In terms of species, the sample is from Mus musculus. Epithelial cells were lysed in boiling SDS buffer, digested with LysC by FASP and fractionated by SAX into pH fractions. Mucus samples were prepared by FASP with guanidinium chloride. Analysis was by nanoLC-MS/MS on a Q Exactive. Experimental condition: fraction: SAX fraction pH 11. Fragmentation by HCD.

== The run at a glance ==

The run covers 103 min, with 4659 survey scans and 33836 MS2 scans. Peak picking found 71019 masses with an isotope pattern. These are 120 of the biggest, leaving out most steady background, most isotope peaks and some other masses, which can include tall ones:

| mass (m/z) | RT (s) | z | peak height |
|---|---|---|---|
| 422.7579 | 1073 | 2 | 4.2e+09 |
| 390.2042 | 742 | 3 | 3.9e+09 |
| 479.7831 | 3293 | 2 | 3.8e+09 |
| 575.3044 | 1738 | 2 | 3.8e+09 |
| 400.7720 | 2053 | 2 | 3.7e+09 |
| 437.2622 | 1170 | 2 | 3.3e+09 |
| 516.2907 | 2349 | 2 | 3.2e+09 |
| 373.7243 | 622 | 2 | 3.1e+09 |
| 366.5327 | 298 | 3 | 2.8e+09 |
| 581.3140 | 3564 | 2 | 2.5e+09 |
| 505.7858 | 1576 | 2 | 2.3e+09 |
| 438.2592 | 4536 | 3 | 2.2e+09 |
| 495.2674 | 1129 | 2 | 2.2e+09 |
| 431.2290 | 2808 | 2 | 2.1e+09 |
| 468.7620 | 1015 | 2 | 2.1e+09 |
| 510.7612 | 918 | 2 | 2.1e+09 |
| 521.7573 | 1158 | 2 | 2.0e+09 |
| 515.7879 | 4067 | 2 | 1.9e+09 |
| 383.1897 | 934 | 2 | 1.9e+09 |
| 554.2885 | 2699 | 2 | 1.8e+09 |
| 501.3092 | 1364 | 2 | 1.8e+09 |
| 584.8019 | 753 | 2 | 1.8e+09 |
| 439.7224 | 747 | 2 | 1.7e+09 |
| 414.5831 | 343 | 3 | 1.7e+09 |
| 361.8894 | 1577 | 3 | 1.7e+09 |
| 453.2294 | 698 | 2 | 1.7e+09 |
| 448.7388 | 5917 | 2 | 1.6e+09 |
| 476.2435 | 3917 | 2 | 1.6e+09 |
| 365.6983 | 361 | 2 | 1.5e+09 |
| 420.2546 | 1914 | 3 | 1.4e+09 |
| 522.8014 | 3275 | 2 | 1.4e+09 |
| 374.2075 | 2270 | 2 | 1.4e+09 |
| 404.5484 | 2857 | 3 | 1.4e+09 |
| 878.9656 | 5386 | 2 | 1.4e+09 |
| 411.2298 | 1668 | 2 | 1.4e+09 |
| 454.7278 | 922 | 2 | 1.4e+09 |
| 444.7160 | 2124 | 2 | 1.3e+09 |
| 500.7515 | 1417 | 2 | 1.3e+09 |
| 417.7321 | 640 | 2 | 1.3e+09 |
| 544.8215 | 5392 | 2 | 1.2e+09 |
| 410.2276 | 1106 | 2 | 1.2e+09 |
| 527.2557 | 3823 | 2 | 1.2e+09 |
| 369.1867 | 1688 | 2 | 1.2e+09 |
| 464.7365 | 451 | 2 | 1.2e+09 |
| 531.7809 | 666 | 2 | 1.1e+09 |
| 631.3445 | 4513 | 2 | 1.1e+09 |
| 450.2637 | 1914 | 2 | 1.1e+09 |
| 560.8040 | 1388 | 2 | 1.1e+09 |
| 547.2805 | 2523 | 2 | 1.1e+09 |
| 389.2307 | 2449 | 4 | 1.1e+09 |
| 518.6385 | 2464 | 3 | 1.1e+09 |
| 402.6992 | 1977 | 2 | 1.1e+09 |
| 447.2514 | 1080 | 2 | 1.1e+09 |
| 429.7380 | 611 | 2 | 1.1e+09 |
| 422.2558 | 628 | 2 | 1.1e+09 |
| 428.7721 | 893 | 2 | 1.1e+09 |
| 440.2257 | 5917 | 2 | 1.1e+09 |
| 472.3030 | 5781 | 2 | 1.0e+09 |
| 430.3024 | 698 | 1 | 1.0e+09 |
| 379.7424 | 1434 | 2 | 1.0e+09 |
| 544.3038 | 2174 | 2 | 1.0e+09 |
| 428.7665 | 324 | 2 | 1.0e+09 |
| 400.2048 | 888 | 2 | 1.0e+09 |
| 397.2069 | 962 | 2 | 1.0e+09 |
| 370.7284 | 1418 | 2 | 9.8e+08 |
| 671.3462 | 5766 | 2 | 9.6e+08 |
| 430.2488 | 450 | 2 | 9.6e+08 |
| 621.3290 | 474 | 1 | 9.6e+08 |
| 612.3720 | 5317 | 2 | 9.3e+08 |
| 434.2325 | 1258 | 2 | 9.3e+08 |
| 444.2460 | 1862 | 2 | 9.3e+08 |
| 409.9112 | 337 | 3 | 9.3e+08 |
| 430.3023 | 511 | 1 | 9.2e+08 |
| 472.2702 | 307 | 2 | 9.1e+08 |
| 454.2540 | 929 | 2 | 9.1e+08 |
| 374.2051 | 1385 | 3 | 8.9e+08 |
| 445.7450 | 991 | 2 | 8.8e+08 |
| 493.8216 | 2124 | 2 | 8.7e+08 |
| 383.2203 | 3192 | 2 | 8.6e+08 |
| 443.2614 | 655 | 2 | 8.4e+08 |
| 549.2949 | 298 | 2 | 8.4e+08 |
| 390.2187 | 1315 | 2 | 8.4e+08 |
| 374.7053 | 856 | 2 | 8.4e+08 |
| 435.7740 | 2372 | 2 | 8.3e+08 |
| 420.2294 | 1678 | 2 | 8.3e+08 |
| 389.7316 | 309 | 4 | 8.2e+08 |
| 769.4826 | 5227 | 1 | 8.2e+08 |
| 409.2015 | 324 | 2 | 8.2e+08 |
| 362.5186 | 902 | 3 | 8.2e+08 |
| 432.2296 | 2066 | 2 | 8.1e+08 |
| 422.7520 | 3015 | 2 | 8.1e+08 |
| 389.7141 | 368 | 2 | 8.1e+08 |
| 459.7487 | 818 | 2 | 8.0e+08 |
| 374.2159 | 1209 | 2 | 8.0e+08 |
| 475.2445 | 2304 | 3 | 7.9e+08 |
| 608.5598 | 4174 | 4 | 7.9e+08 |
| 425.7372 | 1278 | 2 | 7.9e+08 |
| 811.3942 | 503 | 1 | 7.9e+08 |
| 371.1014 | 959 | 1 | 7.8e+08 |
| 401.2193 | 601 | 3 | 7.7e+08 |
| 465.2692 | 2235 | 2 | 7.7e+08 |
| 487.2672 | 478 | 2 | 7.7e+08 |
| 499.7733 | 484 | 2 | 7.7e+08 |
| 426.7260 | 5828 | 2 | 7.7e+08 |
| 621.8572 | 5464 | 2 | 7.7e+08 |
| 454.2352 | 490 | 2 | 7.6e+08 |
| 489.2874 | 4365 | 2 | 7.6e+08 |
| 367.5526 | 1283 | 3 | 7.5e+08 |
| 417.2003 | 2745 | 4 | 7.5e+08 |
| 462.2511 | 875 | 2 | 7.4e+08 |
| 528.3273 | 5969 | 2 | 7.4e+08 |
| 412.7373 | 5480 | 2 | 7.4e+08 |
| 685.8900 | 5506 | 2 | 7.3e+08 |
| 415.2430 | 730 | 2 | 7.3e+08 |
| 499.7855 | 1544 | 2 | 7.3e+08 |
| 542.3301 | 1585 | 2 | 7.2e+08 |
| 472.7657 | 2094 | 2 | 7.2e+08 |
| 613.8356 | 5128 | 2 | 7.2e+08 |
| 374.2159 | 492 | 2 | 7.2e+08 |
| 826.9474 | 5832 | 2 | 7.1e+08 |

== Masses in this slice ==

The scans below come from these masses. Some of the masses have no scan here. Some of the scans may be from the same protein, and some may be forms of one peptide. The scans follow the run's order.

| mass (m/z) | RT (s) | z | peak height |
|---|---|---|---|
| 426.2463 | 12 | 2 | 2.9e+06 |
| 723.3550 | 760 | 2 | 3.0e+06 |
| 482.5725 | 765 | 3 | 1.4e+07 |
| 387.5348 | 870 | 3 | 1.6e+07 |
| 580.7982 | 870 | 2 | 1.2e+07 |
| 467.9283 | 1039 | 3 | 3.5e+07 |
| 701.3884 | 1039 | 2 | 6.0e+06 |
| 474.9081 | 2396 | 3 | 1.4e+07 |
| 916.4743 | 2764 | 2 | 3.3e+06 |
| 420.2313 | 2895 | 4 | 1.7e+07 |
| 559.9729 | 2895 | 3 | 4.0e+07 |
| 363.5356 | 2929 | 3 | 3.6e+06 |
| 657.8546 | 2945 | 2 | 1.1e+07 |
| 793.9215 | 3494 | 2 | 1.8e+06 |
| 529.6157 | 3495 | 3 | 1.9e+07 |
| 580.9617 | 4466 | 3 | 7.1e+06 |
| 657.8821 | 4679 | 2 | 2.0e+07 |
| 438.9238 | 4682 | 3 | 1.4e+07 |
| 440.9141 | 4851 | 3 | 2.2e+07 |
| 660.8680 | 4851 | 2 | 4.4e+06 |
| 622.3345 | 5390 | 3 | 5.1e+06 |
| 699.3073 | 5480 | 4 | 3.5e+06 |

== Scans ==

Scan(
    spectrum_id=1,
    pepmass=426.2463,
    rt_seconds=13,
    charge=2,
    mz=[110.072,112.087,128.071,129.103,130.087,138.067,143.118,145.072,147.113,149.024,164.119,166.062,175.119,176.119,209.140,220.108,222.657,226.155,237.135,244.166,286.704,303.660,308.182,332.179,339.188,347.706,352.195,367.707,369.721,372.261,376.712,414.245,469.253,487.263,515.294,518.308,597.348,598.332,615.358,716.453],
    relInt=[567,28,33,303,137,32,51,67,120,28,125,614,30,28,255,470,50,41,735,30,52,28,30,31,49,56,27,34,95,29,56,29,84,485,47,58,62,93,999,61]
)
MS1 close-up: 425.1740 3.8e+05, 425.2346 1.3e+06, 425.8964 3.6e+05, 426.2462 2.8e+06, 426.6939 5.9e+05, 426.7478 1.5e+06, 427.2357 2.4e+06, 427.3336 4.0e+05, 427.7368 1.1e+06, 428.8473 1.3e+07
Matched peaks: 147.11 is y1; 518.31 is y4; 615.36 is y5; 308.18 is y5 2+; 376.71 is y6 2+; 237.14 is b2; 129.10 is y1-H2O; 130.09 is y1-NH3; 414.25 is y3-NH3; 597.35 is y5-H2O; 598.33 is y5-NH3; 367.71 is y6-H2O 2+; 209.14 is a2; 469.25 is internal PSQR; 110.07 is H immonium; 112.09 is R-NH3 immonium
Best match: VHPSQRK (98%)
From: Extended synaptotagmin-1 (Esyt1, Q3U7R1)

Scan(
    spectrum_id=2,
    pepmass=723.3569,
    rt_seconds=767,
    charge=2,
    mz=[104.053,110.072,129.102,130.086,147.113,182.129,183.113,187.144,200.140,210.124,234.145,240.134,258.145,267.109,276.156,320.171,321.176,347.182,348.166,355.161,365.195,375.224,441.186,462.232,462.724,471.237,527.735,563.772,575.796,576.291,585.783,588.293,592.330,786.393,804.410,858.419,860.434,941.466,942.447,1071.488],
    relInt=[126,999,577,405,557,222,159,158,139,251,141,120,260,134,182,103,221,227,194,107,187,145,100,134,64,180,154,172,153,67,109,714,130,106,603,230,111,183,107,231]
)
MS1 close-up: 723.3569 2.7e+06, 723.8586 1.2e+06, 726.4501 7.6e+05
Matched peaks: 147.11 is y1; 276.16 is y2; 375.22 is y3; 858.42 is y7; 588.29 is b5; 942.45 is b8; 1071.49 is b9; 585.78 is b10 2+; 129.10 is y1-H2O; 130.09 is y1-NH3; 258.15 is y2-H2O; 462.72 is b8-H2O 2+; 527.74 is b9-NH3 2+; 355.16 is internal PEQ; 104.05 is M immonium
Best match: MGRKDPEQEVEK (90%)
From: Serrate RNA effector molecule homolog (Srrt, Q99MR6)

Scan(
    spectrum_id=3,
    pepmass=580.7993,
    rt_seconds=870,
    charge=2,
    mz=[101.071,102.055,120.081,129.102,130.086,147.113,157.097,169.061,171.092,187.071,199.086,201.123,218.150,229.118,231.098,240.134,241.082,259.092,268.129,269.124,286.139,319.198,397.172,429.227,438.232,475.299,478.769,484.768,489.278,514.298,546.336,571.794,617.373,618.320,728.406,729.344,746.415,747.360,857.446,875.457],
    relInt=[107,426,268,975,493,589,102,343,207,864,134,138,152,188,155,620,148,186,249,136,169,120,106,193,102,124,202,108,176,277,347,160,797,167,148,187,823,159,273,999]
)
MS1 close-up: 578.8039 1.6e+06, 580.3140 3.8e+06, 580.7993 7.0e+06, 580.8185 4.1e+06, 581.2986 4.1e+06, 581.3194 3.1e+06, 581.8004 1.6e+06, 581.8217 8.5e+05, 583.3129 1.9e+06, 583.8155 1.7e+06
Matched peaks: 147.11 is y1; 218.15 is y2; 319.20 is y3; 475.30 is y4; 546.34 is y5; 617.37 is y6; 746.42 is y7; 875.46 is y8; 438.23 is y8 2+; 187.07 is b2; 286.14 is b3; 129.10 is y1-H2O; 130.09 is y1-NH3; 201.12 is y2-NH3; 728.41 is y7-H2O; 857.45 is y8-H2O; 429.23 is y8-H2O 2+; 169.06 is b2-H2O; 268.13 is b3-H2O; 397.17 is b4-H2O; 102.06 is a1; 571.79 is precursor-H2O 2+; 157.10 is internal GV; 229.12 is internal VE; 231.10 is internal EE-CO; 241.08 is internal EE-H2O; 259.09 is internal EE
Best match: EGVEEAARTAK (99%)
From: Mitochondrial import inner membrane translocase subunit TIM44 (Timm44, O35857)

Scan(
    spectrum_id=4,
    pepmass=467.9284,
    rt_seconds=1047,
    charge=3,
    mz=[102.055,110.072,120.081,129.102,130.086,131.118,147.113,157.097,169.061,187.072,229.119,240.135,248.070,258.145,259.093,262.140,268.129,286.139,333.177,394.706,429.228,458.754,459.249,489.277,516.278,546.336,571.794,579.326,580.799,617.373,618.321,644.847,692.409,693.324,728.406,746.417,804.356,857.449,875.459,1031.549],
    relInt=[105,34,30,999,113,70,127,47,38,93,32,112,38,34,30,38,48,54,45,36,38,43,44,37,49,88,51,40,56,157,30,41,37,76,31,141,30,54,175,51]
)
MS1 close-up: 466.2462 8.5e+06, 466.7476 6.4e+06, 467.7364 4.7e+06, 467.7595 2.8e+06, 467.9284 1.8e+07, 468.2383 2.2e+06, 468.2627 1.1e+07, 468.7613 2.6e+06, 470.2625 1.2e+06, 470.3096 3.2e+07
Compared with scan 3, this peptide measures about 241.18 Da heavier. Shared peaks include that scan's y1, y5, y6, y7 and y8.
Matched peaks: 147.11 is y1; 546.34 is y5; 617.37 is y6; 746.42 is y7; 875.46 is y8; 1031.55 is y10; 516.28 is y10 2+; 580.80 is y11 2+; 644.85 is y12 2+; 129.10 is y1-H2O; 130.09 is y1-NH3; 728.41 is y7-H2O; 857.45 is y8-H2O; 429.23 is y8-H2O 2+; 571.79 is y11-H2O 2+; 268.13 is internal EGV-H2O; 286.14 is internal EGV; 102.06 is E immonium
Best match: IKEGVEEAARTAK (99%)
From: Mitochondrial import inner membrane translocase subunit TIM44 (Timm44, O35857)

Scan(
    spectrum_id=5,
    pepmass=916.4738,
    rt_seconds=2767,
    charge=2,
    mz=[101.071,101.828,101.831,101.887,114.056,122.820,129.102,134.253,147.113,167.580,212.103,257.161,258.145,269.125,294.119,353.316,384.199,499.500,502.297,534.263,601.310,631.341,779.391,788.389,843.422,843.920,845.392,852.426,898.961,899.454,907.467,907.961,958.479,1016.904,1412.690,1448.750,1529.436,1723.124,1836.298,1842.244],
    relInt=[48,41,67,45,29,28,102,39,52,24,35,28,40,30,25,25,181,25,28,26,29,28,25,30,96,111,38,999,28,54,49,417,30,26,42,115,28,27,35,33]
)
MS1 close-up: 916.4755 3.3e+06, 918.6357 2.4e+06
Matched peaks: 147.11 is y1; 502.30 is y4; 631.34 is y5; 1448.75 is y13; 114.06 is b1; 384.20 is b3; 845.39 is b8; 958.48 is b9; 601.31 is b11 2+; 779.39 is b14 2+; 843.42 is b15 2+; 129.10 is y1-H2O; 257.16 is y2-H2O; 258.15 is y2-NH3; 1412.69 is b13-NH3; 907.47 is precursor-H2O 2+; 907.96 is precursor-NH3 2+; 101.07 is Q immonium; 843.92 is b15 2+ 13C
Best match: (+42.01)-ANRGPSYGLSREVQQK (99%)
From: Transgelin-2 (Tagln2, Q9WVA4)

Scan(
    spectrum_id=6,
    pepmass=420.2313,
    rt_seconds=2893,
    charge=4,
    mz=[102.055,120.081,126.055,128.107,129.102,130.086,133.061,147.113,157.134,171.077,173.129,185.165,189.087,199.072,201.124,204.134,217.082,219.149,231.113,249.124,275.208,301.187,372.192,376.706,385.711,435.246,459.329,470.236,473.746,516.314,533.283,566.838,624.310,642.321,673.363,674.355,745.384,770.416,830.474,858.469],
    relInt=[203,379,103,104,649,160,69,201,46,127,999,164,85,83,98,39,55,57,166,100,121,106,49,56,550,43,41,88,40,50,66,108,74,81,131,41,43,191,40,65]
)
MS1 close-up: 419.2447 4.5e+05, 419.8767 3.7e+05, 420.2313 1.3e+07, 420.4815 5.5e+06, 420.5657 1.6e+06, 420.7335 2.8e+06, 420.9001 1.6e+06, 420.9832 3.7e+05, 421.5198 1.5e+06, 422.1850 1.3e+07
Matched peaks: 147.11 is y1; 275.21 is y2; 459.33 is y4; 516.31 is y9 2+; 566.84 is y10 2+; 201.12 is b2; 129.10 is y1-H2O; 130.09 is y1-NH3; 173.13 is a2; 102.06 is E immonium
Best match: SIESETVRTSEAIKK (90%)
From: Mitochondrial import inner membrane translocase subunit TIM44 (Timm44, O35857)

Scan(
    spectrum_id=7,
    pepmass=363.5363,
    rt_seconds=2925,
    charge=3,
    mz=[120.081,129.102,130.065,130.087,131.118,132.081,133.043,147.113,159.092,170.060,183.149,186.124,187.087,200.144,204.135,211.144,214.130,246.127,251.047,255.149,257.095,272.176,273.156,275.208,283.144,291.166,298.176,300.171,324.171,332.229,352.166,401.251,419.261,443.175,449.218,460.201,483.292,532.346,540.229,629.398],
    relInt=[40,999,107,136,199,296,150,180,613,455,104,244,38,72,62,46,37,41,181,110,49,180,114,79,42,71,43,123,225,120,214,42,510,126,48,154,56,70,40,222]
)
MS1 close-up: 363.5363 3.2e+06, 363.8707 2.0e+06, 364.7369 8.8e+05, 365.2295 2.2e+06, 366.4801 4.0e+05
Matched peaks: 147.11 is y1; 275.21 is y2; 332.23 is y3; 419.26 is y4; 532.35 is y5; 629.40 is y6; 300.17 is b2; 460.20 is b3; 129.10 is y1-H2O; 130.09 is y1-NH3; 401.25 is y4-H2O; 272.18 is a2; 273.16 is internal SGK; 298.18 is internal PLS; 483.29 is internal PLSGK; 133.04 is C(cam) immonium; 159.09 is W immonium
Best match: WLC(+57.02)PLSGKK (99%)
From: Serrate RNA effector molecule homolog (Srrt, Q99MR6)

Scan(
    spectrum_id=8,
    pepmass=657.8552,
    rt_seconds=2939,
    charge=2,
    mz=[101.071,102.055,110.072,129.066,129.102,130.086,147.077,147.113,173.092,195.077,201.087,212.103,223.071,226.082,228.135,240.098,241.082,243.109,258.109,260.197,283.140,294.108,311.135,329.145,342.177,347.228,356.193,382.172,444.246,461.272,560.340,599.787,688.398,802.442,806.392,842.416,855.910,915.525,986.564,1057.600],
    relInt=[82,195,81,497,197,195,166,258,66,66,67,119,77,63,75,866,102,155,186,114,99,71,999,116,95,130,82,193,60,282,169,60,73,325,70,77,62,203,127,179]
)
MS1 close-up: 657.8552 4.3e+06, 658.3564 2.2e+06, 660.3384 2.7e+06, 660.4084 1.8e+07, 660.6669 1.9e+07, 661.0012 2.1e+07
Matched peaks: 147.11 is y1; 260.20 is y2; 347.23 is y3; 461.27 is y4; 560.34 is y5; 688.40 is y6; 802.44 is y7; 915.53 is y8; 986.56 is y9; 1057.60 is y10; 258.11 is b2; 329.15 is b3; 129.10 is y1-H2O; 130.09 is y1-NH3; 444.25 is y4-NH3; 240.10 is b2-H2O; 241.08 is b2-NH3; 311.14 is b3-H2O; 382.17 is b4-H2O; 102.06 is a1; 228.14 is internal LN; 243.11 is internal NQ; 342.18 is internal NQV; 356.19 is internal LNQ; 101.07 is Q immonium
Best match: EQAALNQVNSIK (99%)
From: Tripartite motif-containing protein 16 (Trim16, Q99PP9)

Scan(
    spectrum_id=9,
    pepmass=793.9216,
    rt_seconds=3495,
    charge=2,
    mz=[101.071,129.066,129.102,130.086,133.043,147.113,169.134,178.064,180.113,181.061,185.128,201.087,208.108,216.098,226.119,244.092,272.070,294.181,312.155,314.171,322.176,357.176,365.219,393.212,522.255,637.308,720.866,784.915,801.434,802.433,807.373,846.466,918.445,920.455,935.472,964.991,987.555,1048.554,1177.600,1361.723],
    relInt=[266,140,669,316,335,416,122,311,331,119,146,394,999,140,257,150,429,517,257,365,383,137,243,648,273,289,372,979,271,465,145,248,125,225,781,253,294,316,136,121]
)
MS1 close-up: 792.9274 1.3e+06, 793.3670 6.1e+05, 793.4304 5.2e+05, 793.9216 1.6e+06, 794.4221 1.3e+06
Matched peaks: 147.11 is y1; 637.31 is y5; 935.47 is y8; 1048.55 is y9; 1177.60 is y10; 1361.72 is y12; 226.12 is b2; 720.87 is b13 2+; 129.10 is y1-H2O; 130.09 is y1-NH3; 918.45 is y8-NH3; 208.11 is b2-H2O; 322.18 is b3-NH3; 393.21 is b4-NH3; 522.26 is b5-NH3; 101.07 is a1; 784.92 is precursor-H2O 2+; 185.13 is internal IA; 201.09 is internal AE; 314.17 is internal IAE; 133.04 is C(cam) immonium
Best match: QPIAEIGQIC(+57.02)SSRK (90%)
From: Cysteine desulfurase (Nfs1, Q9Z1J3)

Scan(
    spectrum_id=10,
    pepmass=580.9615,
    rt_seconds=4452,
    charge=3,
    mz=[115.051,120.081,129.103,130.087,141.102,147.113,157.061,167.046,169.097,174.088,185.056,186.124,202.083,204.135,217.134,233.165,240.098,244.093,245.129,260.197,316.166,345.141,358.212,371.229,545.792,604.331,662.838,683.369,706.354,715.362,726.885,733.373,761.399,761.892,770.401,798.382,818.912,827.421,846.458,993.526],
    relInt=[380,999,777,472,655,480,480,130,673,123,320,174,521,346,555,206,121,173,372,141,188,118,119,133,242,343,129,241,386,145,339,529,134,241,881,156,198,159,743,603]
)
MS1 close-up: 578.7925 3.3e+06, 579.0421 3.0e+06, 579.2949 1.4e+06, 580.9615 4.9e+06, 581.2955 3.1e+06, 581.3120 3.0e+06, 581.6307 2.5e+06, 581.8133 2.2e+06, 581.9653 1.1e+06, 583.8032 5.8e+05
Matched peaks: 147.11 is y1; 204.14 is y2; 683.37 is y11 2+; 726.89 is y12 2+; 770.40 is y13 2+; 827.42 is y14 2+; 202.08 is b2; 129.10 is y1-H2O; 130.09 is y1-NH3; 186.12 is y2-H2O; 761.40 is y13-H2O 2+; 761.89 is y13-NH3 2+; 818.91 is y14-NH3 2+; 185.06 is b2-NH3; 174.09 is a2; 120.08 is F immonium
Best match: SNSSFMSRERELLGK (90%)
From: Extended synaptotagmin-1 (Esyt1, Q3U7R1)
Another precursor seems to contribute: APFLETDQLK/2 at m/z 581.31, with 169.10 is b2; 260.20 is y2; 316.17 is b3; 604.33 is y5; 733.37 is y6; 846.46 is y7; 993.53 is y8

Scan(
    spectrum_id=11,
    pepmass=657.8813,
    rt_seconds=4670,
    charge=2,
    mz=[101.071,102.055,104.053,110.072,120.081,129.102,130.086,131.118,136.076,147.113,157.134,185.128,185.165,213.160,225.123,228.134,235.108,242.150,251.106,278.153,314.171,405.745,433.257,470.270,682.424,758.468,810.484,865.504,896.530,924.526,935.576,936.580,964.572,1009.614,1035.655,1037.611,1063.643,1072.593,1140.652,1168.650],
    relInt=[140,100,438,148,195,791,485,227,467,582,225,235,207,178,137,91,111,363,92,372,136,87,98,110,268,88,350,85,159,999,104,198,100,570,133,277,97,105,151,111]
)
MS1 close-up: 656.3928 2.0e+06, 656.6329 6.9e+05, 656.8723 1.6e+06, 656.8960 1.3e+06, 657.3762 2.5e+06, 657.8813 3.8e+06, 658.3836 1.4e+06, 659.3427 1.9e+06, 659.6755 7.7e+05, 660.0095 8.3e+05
Matched peaks: 147.11 is y1; 278.15 is y2; 185.13 is b2; 314.17 is b3; 470.27 is b4; 682.42 is b6; 810.48 is b7; 405.75 is b7 2+; 924.53 is b8; 1037.61 is b9; 1168.65 is b10; 129.10 is y1-H2O; 130.09 is y1-NH3; 157.13 is a2; 896.53 is a8; 1009.61 is a9; 1140.65 is a10; 185.17 is internal LV-CO; 213.16 is internal LV; 228.13 is internal VQ; 101.07 is Q immonium; 102.06 is E immonium; 104.05 is M immonium
Best match: LAERLVQNIMK (99%)
From: Cysteine desulfurase (Nfs1, Q9Z1J3)

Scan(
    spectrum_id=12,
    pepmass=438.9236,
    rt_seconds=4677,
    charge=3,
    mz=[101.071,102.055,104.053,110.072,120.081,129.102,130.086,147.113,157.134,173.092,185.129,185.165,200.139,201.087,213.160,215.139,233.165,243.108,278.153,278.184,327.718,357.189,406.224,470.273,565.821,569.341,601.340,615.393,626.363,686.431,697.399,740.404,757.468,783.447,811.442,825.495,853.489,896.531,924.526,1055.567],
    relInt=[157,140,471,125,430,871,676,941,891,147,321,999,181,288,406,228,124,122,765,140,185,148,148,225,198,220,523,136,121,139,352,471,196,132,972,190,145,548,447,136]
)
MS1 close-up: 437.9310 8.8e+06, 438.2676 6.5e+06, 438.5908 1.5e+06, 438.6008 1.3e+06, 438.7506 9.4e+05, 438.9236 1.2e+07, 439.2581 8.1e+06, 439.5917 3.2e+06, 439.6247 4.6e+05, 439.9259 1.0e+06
The same neutral mass as scan 11, in a different charge state and at about the same time. Recurring here: scan 11's b2, b4, b8, y1 and y2.
Matched peaks: 147.11 is y1; 278.15 is y2; 565.82 is y9 2+; 601.34 is y10 2+; 185.13 is b2; 470.27 is b4; 924.53 is b8; 129.10 is y1-H2O; 130.09 is y1-NH3; 157.13 is a2; 896.53 is a8; 357.19 is internal AER; 101.07 is Q immonium; 102.06 is E immonium; 104.05 is M immonium
Best match: LAERLVQNIMK (99%)
From: Cysteine desulfurase (Nfs1, Q9Z1J3)

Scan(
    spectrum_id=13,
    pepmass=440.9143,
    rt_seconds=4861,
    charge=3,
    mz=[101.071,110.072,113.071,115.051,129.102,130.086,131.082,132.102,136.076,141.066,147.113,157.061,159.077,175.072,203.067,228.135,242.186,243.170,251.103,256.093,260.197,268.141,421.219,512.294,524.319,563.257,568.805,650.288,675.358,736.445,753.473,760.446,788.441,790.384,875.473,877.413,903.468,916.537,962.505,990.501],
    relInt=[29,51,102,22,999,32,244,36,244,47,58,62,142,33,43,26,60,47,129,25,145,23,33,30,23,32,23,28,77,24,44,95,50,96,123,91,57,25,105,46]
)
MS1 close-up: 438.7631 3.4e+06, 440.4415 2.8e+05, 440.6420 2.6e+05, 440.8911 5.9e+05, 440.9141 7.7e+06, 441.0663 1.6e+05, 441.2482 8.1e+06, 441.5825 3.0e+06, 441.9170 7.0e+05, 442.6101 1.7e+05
Matched peaks: 132.10 is y1; 260.20 is y2; 524.32 is y8 2+; 159.08 is b2; 242.19 is y2-H2O; 243.17 is y2-NH3; 141.07 is b2-H2O; 256.09 is b3-H2O; 131.08 is a2; 512.29 is internal QRLN; 563.26 is internal DYQR; 101.07 is Q immonium; 136.08 is Y immonium
Best match: ASDYQRLNLKL (90%)
From: Trans-Golgi network integral membrane protein 1 (Tgoln1, Q62313) (or a close relative)

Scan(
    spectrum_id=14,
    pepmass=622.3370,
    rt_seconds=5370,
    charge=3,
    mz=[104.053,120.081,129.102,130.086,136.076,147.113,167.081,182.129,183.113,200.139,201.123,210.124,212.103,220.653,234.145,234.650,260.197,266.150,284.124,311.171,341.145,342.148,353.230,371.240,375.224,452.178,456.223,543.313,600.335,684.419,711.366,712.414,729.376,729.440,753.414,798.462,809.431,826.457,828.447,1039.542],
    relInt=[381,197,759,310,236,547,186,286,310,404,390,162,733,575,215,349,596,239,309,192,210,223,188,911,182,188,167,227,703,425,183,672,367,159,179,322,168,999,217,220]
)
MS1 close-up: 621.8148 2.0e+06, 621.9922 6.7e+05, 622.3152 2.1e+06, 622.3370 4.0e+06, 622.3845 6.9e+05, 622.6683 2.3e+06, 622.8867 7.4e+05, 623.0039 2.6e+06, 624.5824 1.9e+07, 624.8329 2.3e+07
Matched peaks: 147.11 is y1; 260.20 is y2; 375.22 is y3; 543.31 is y5; 600.34 is y6; 729.38 is y7; 828.45 is y8; 1039.54 is y10; 371.24 is b3; 234.65 is b4 2+; 712.41 is b6; 826.46 is b7; 129.10 is y1-H2O; 130.09 is y1-NH3; 711.37 is y7-H2O; 353.23 is b3-H2O; 809.43 is b7-NH3; 684.42 is a6; 798.46 is a7; 212.10 is internal NP; 284.12 is internal EGP; 311.17 is internal PNV; 341.15 is internal GPAD; 456.22 is internal PPFN; 120.08 is F immonium
Best match: RLTPPFNPNVEGPADLK (99%)
From: Serine/threonine-protein kinase Sgk2 (Sgk2, Q9QZS5)

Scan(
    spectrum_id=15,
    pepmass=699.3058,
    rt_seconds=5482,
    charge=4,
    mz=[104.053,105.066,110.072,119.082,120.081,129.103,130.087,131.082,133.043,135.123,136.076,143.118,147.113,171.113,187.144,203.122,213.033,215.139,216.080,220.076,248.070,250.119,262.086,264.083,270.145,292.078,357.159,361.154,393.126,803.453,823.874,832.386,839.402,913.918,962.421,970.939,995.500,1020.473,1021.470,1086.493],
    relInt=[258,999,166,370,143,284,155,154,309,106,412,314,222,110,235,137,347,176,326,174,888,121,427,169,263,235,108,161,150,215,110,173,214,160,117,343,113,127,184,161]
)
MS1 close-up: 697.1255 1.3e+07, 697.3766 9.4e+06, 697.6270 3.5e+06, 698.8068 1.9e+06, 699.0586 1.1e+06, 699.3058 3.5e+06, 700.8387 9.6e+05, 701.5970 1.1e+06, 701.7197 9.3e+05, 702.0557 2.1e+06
Matched peaks: 147.11 is y1; 839.40 is y7; 995.50 is y8; 832.39 is y13 2+; 913.92 is y14 2+; 970.94 is y15 2+; 1020.47 is y16 2+; 248.07 is b2; 361.15 is b3; 129.10 is y1-H2O; 130.09 is y1-NH3; 823.87 is y13-NH3 2+; 962.42 is y15-NH3 2+; 220.08 is a2; 393.13 is internal TC(+57.02)M; 104.05 is M immonium; 110.07 is H immonium; 133.04 is C(cam) immonium; 136.08 is Y immonium
Best match: SC(+57.02)LTC(+57.02)MVNYC(+57.02)EEHLRPHQENSK with an M+2 precursor (90%)
From: Tripartite motif-containing protein 16 (Trim16, Q99PP9)

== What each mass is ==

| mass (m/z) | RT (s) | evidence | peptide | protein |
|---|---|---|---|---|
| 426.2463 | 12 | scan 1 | VHPSQRK | Esyt1 |
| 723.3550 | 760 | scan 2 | MGRKDPEQEVEK | Srrt |
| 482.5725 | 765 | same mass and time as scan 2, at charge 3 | MGRKDPEQEVEK | Srrt |
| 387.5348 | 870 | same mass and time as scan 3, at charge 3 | EGVEEAARTAK | Timm44 |
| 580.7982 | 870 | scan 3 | EGVEEAARTAK | Timm44 |
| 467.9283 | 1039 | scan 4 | IKEGVEEAARTAK | Timm44 |
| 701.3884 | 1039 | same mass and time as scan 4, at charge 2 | IKEGVEEAARTAK | Timm44 |
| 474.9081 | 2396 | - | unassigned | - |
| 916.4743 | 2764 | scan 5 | (+42.01)-ANRGPSYGLSREVQQK | Tagln2 |
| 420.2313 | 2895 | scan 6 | SIESETVRTSEAIKK | Timm44 |
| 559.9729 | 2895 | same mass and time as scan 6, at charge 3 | SIESETVRTSEAIKK | Timm44 |
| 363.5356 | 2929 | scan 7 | WLC(+57.02)PLSGKK | Srrt |
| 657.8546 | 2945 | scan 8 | EQAALNQVNSIK | Trim16 |
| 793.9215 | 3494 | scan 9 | QPIAEIGQIC(+57.02)SSRK | Nfs1 |
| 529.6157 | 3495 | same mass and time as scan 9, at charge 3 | QPIAEIGQIC(+57.02)SSRK | Nfs1 |
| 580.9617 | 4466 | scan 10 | SNSSFMSRERELLGK | Esyt1 |
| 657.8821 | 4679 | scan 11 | LAERLVQNIMK | Nfs1 |
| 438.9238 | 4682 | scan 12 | LAERLVQNIMK | Nfs1 |
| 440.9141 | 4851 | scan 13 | ASDYQRLNLKL | Tgoln1 (or a close relative) |
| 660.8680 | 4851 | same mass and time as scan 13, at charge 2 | ASDYQRLNLKL | Tgoln1 (or a close relative) |
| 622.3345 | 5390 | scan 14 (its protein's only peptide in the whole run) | RLTPPFNPNVEGPADLK | Sgk2 (rests on one peptide) |
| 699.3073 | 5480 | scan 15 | SC(+57.02)LTC(+57.02)MVNYC(+57.02)EEHLRPHQENSK with an M+2 precursor | Trim16 |

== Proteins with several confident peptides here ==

- Scans 1 and 10: 2 peptides of Extended synaptotagmin-1 (Esyt1, Q3U7R1). These scans cover residues 188-194 and 1049-1063 of its 1092 residues.
- Scans 2 and 7: 2 peptides of Serrate RNA effector molecule homolog (Srrt, Q99MR6). These scans cover residues 687-698 and 712-720 of its 875 residues.
- Scans 3, 4 and 6: 3 peptides of Mitochondrial import inner membrane translocase subunit TIM44 (Timm44, O35857). These scans cover residues 106-120 and 145-157 of its 452 residues.
- Scans 8 and 15: 2 peptides of Tripartite motif-containing protein 16 (Trim16, Q99PP9). These scans cover residues 83-104 and 233-244 of its 556 residues.
- Scans 9, 11 and 12: 2 peptides of Cysteine desulfurase (Nfs1, Q9Z1J3). These scans cover residues 215-228 and 327-337 of its 459 residues.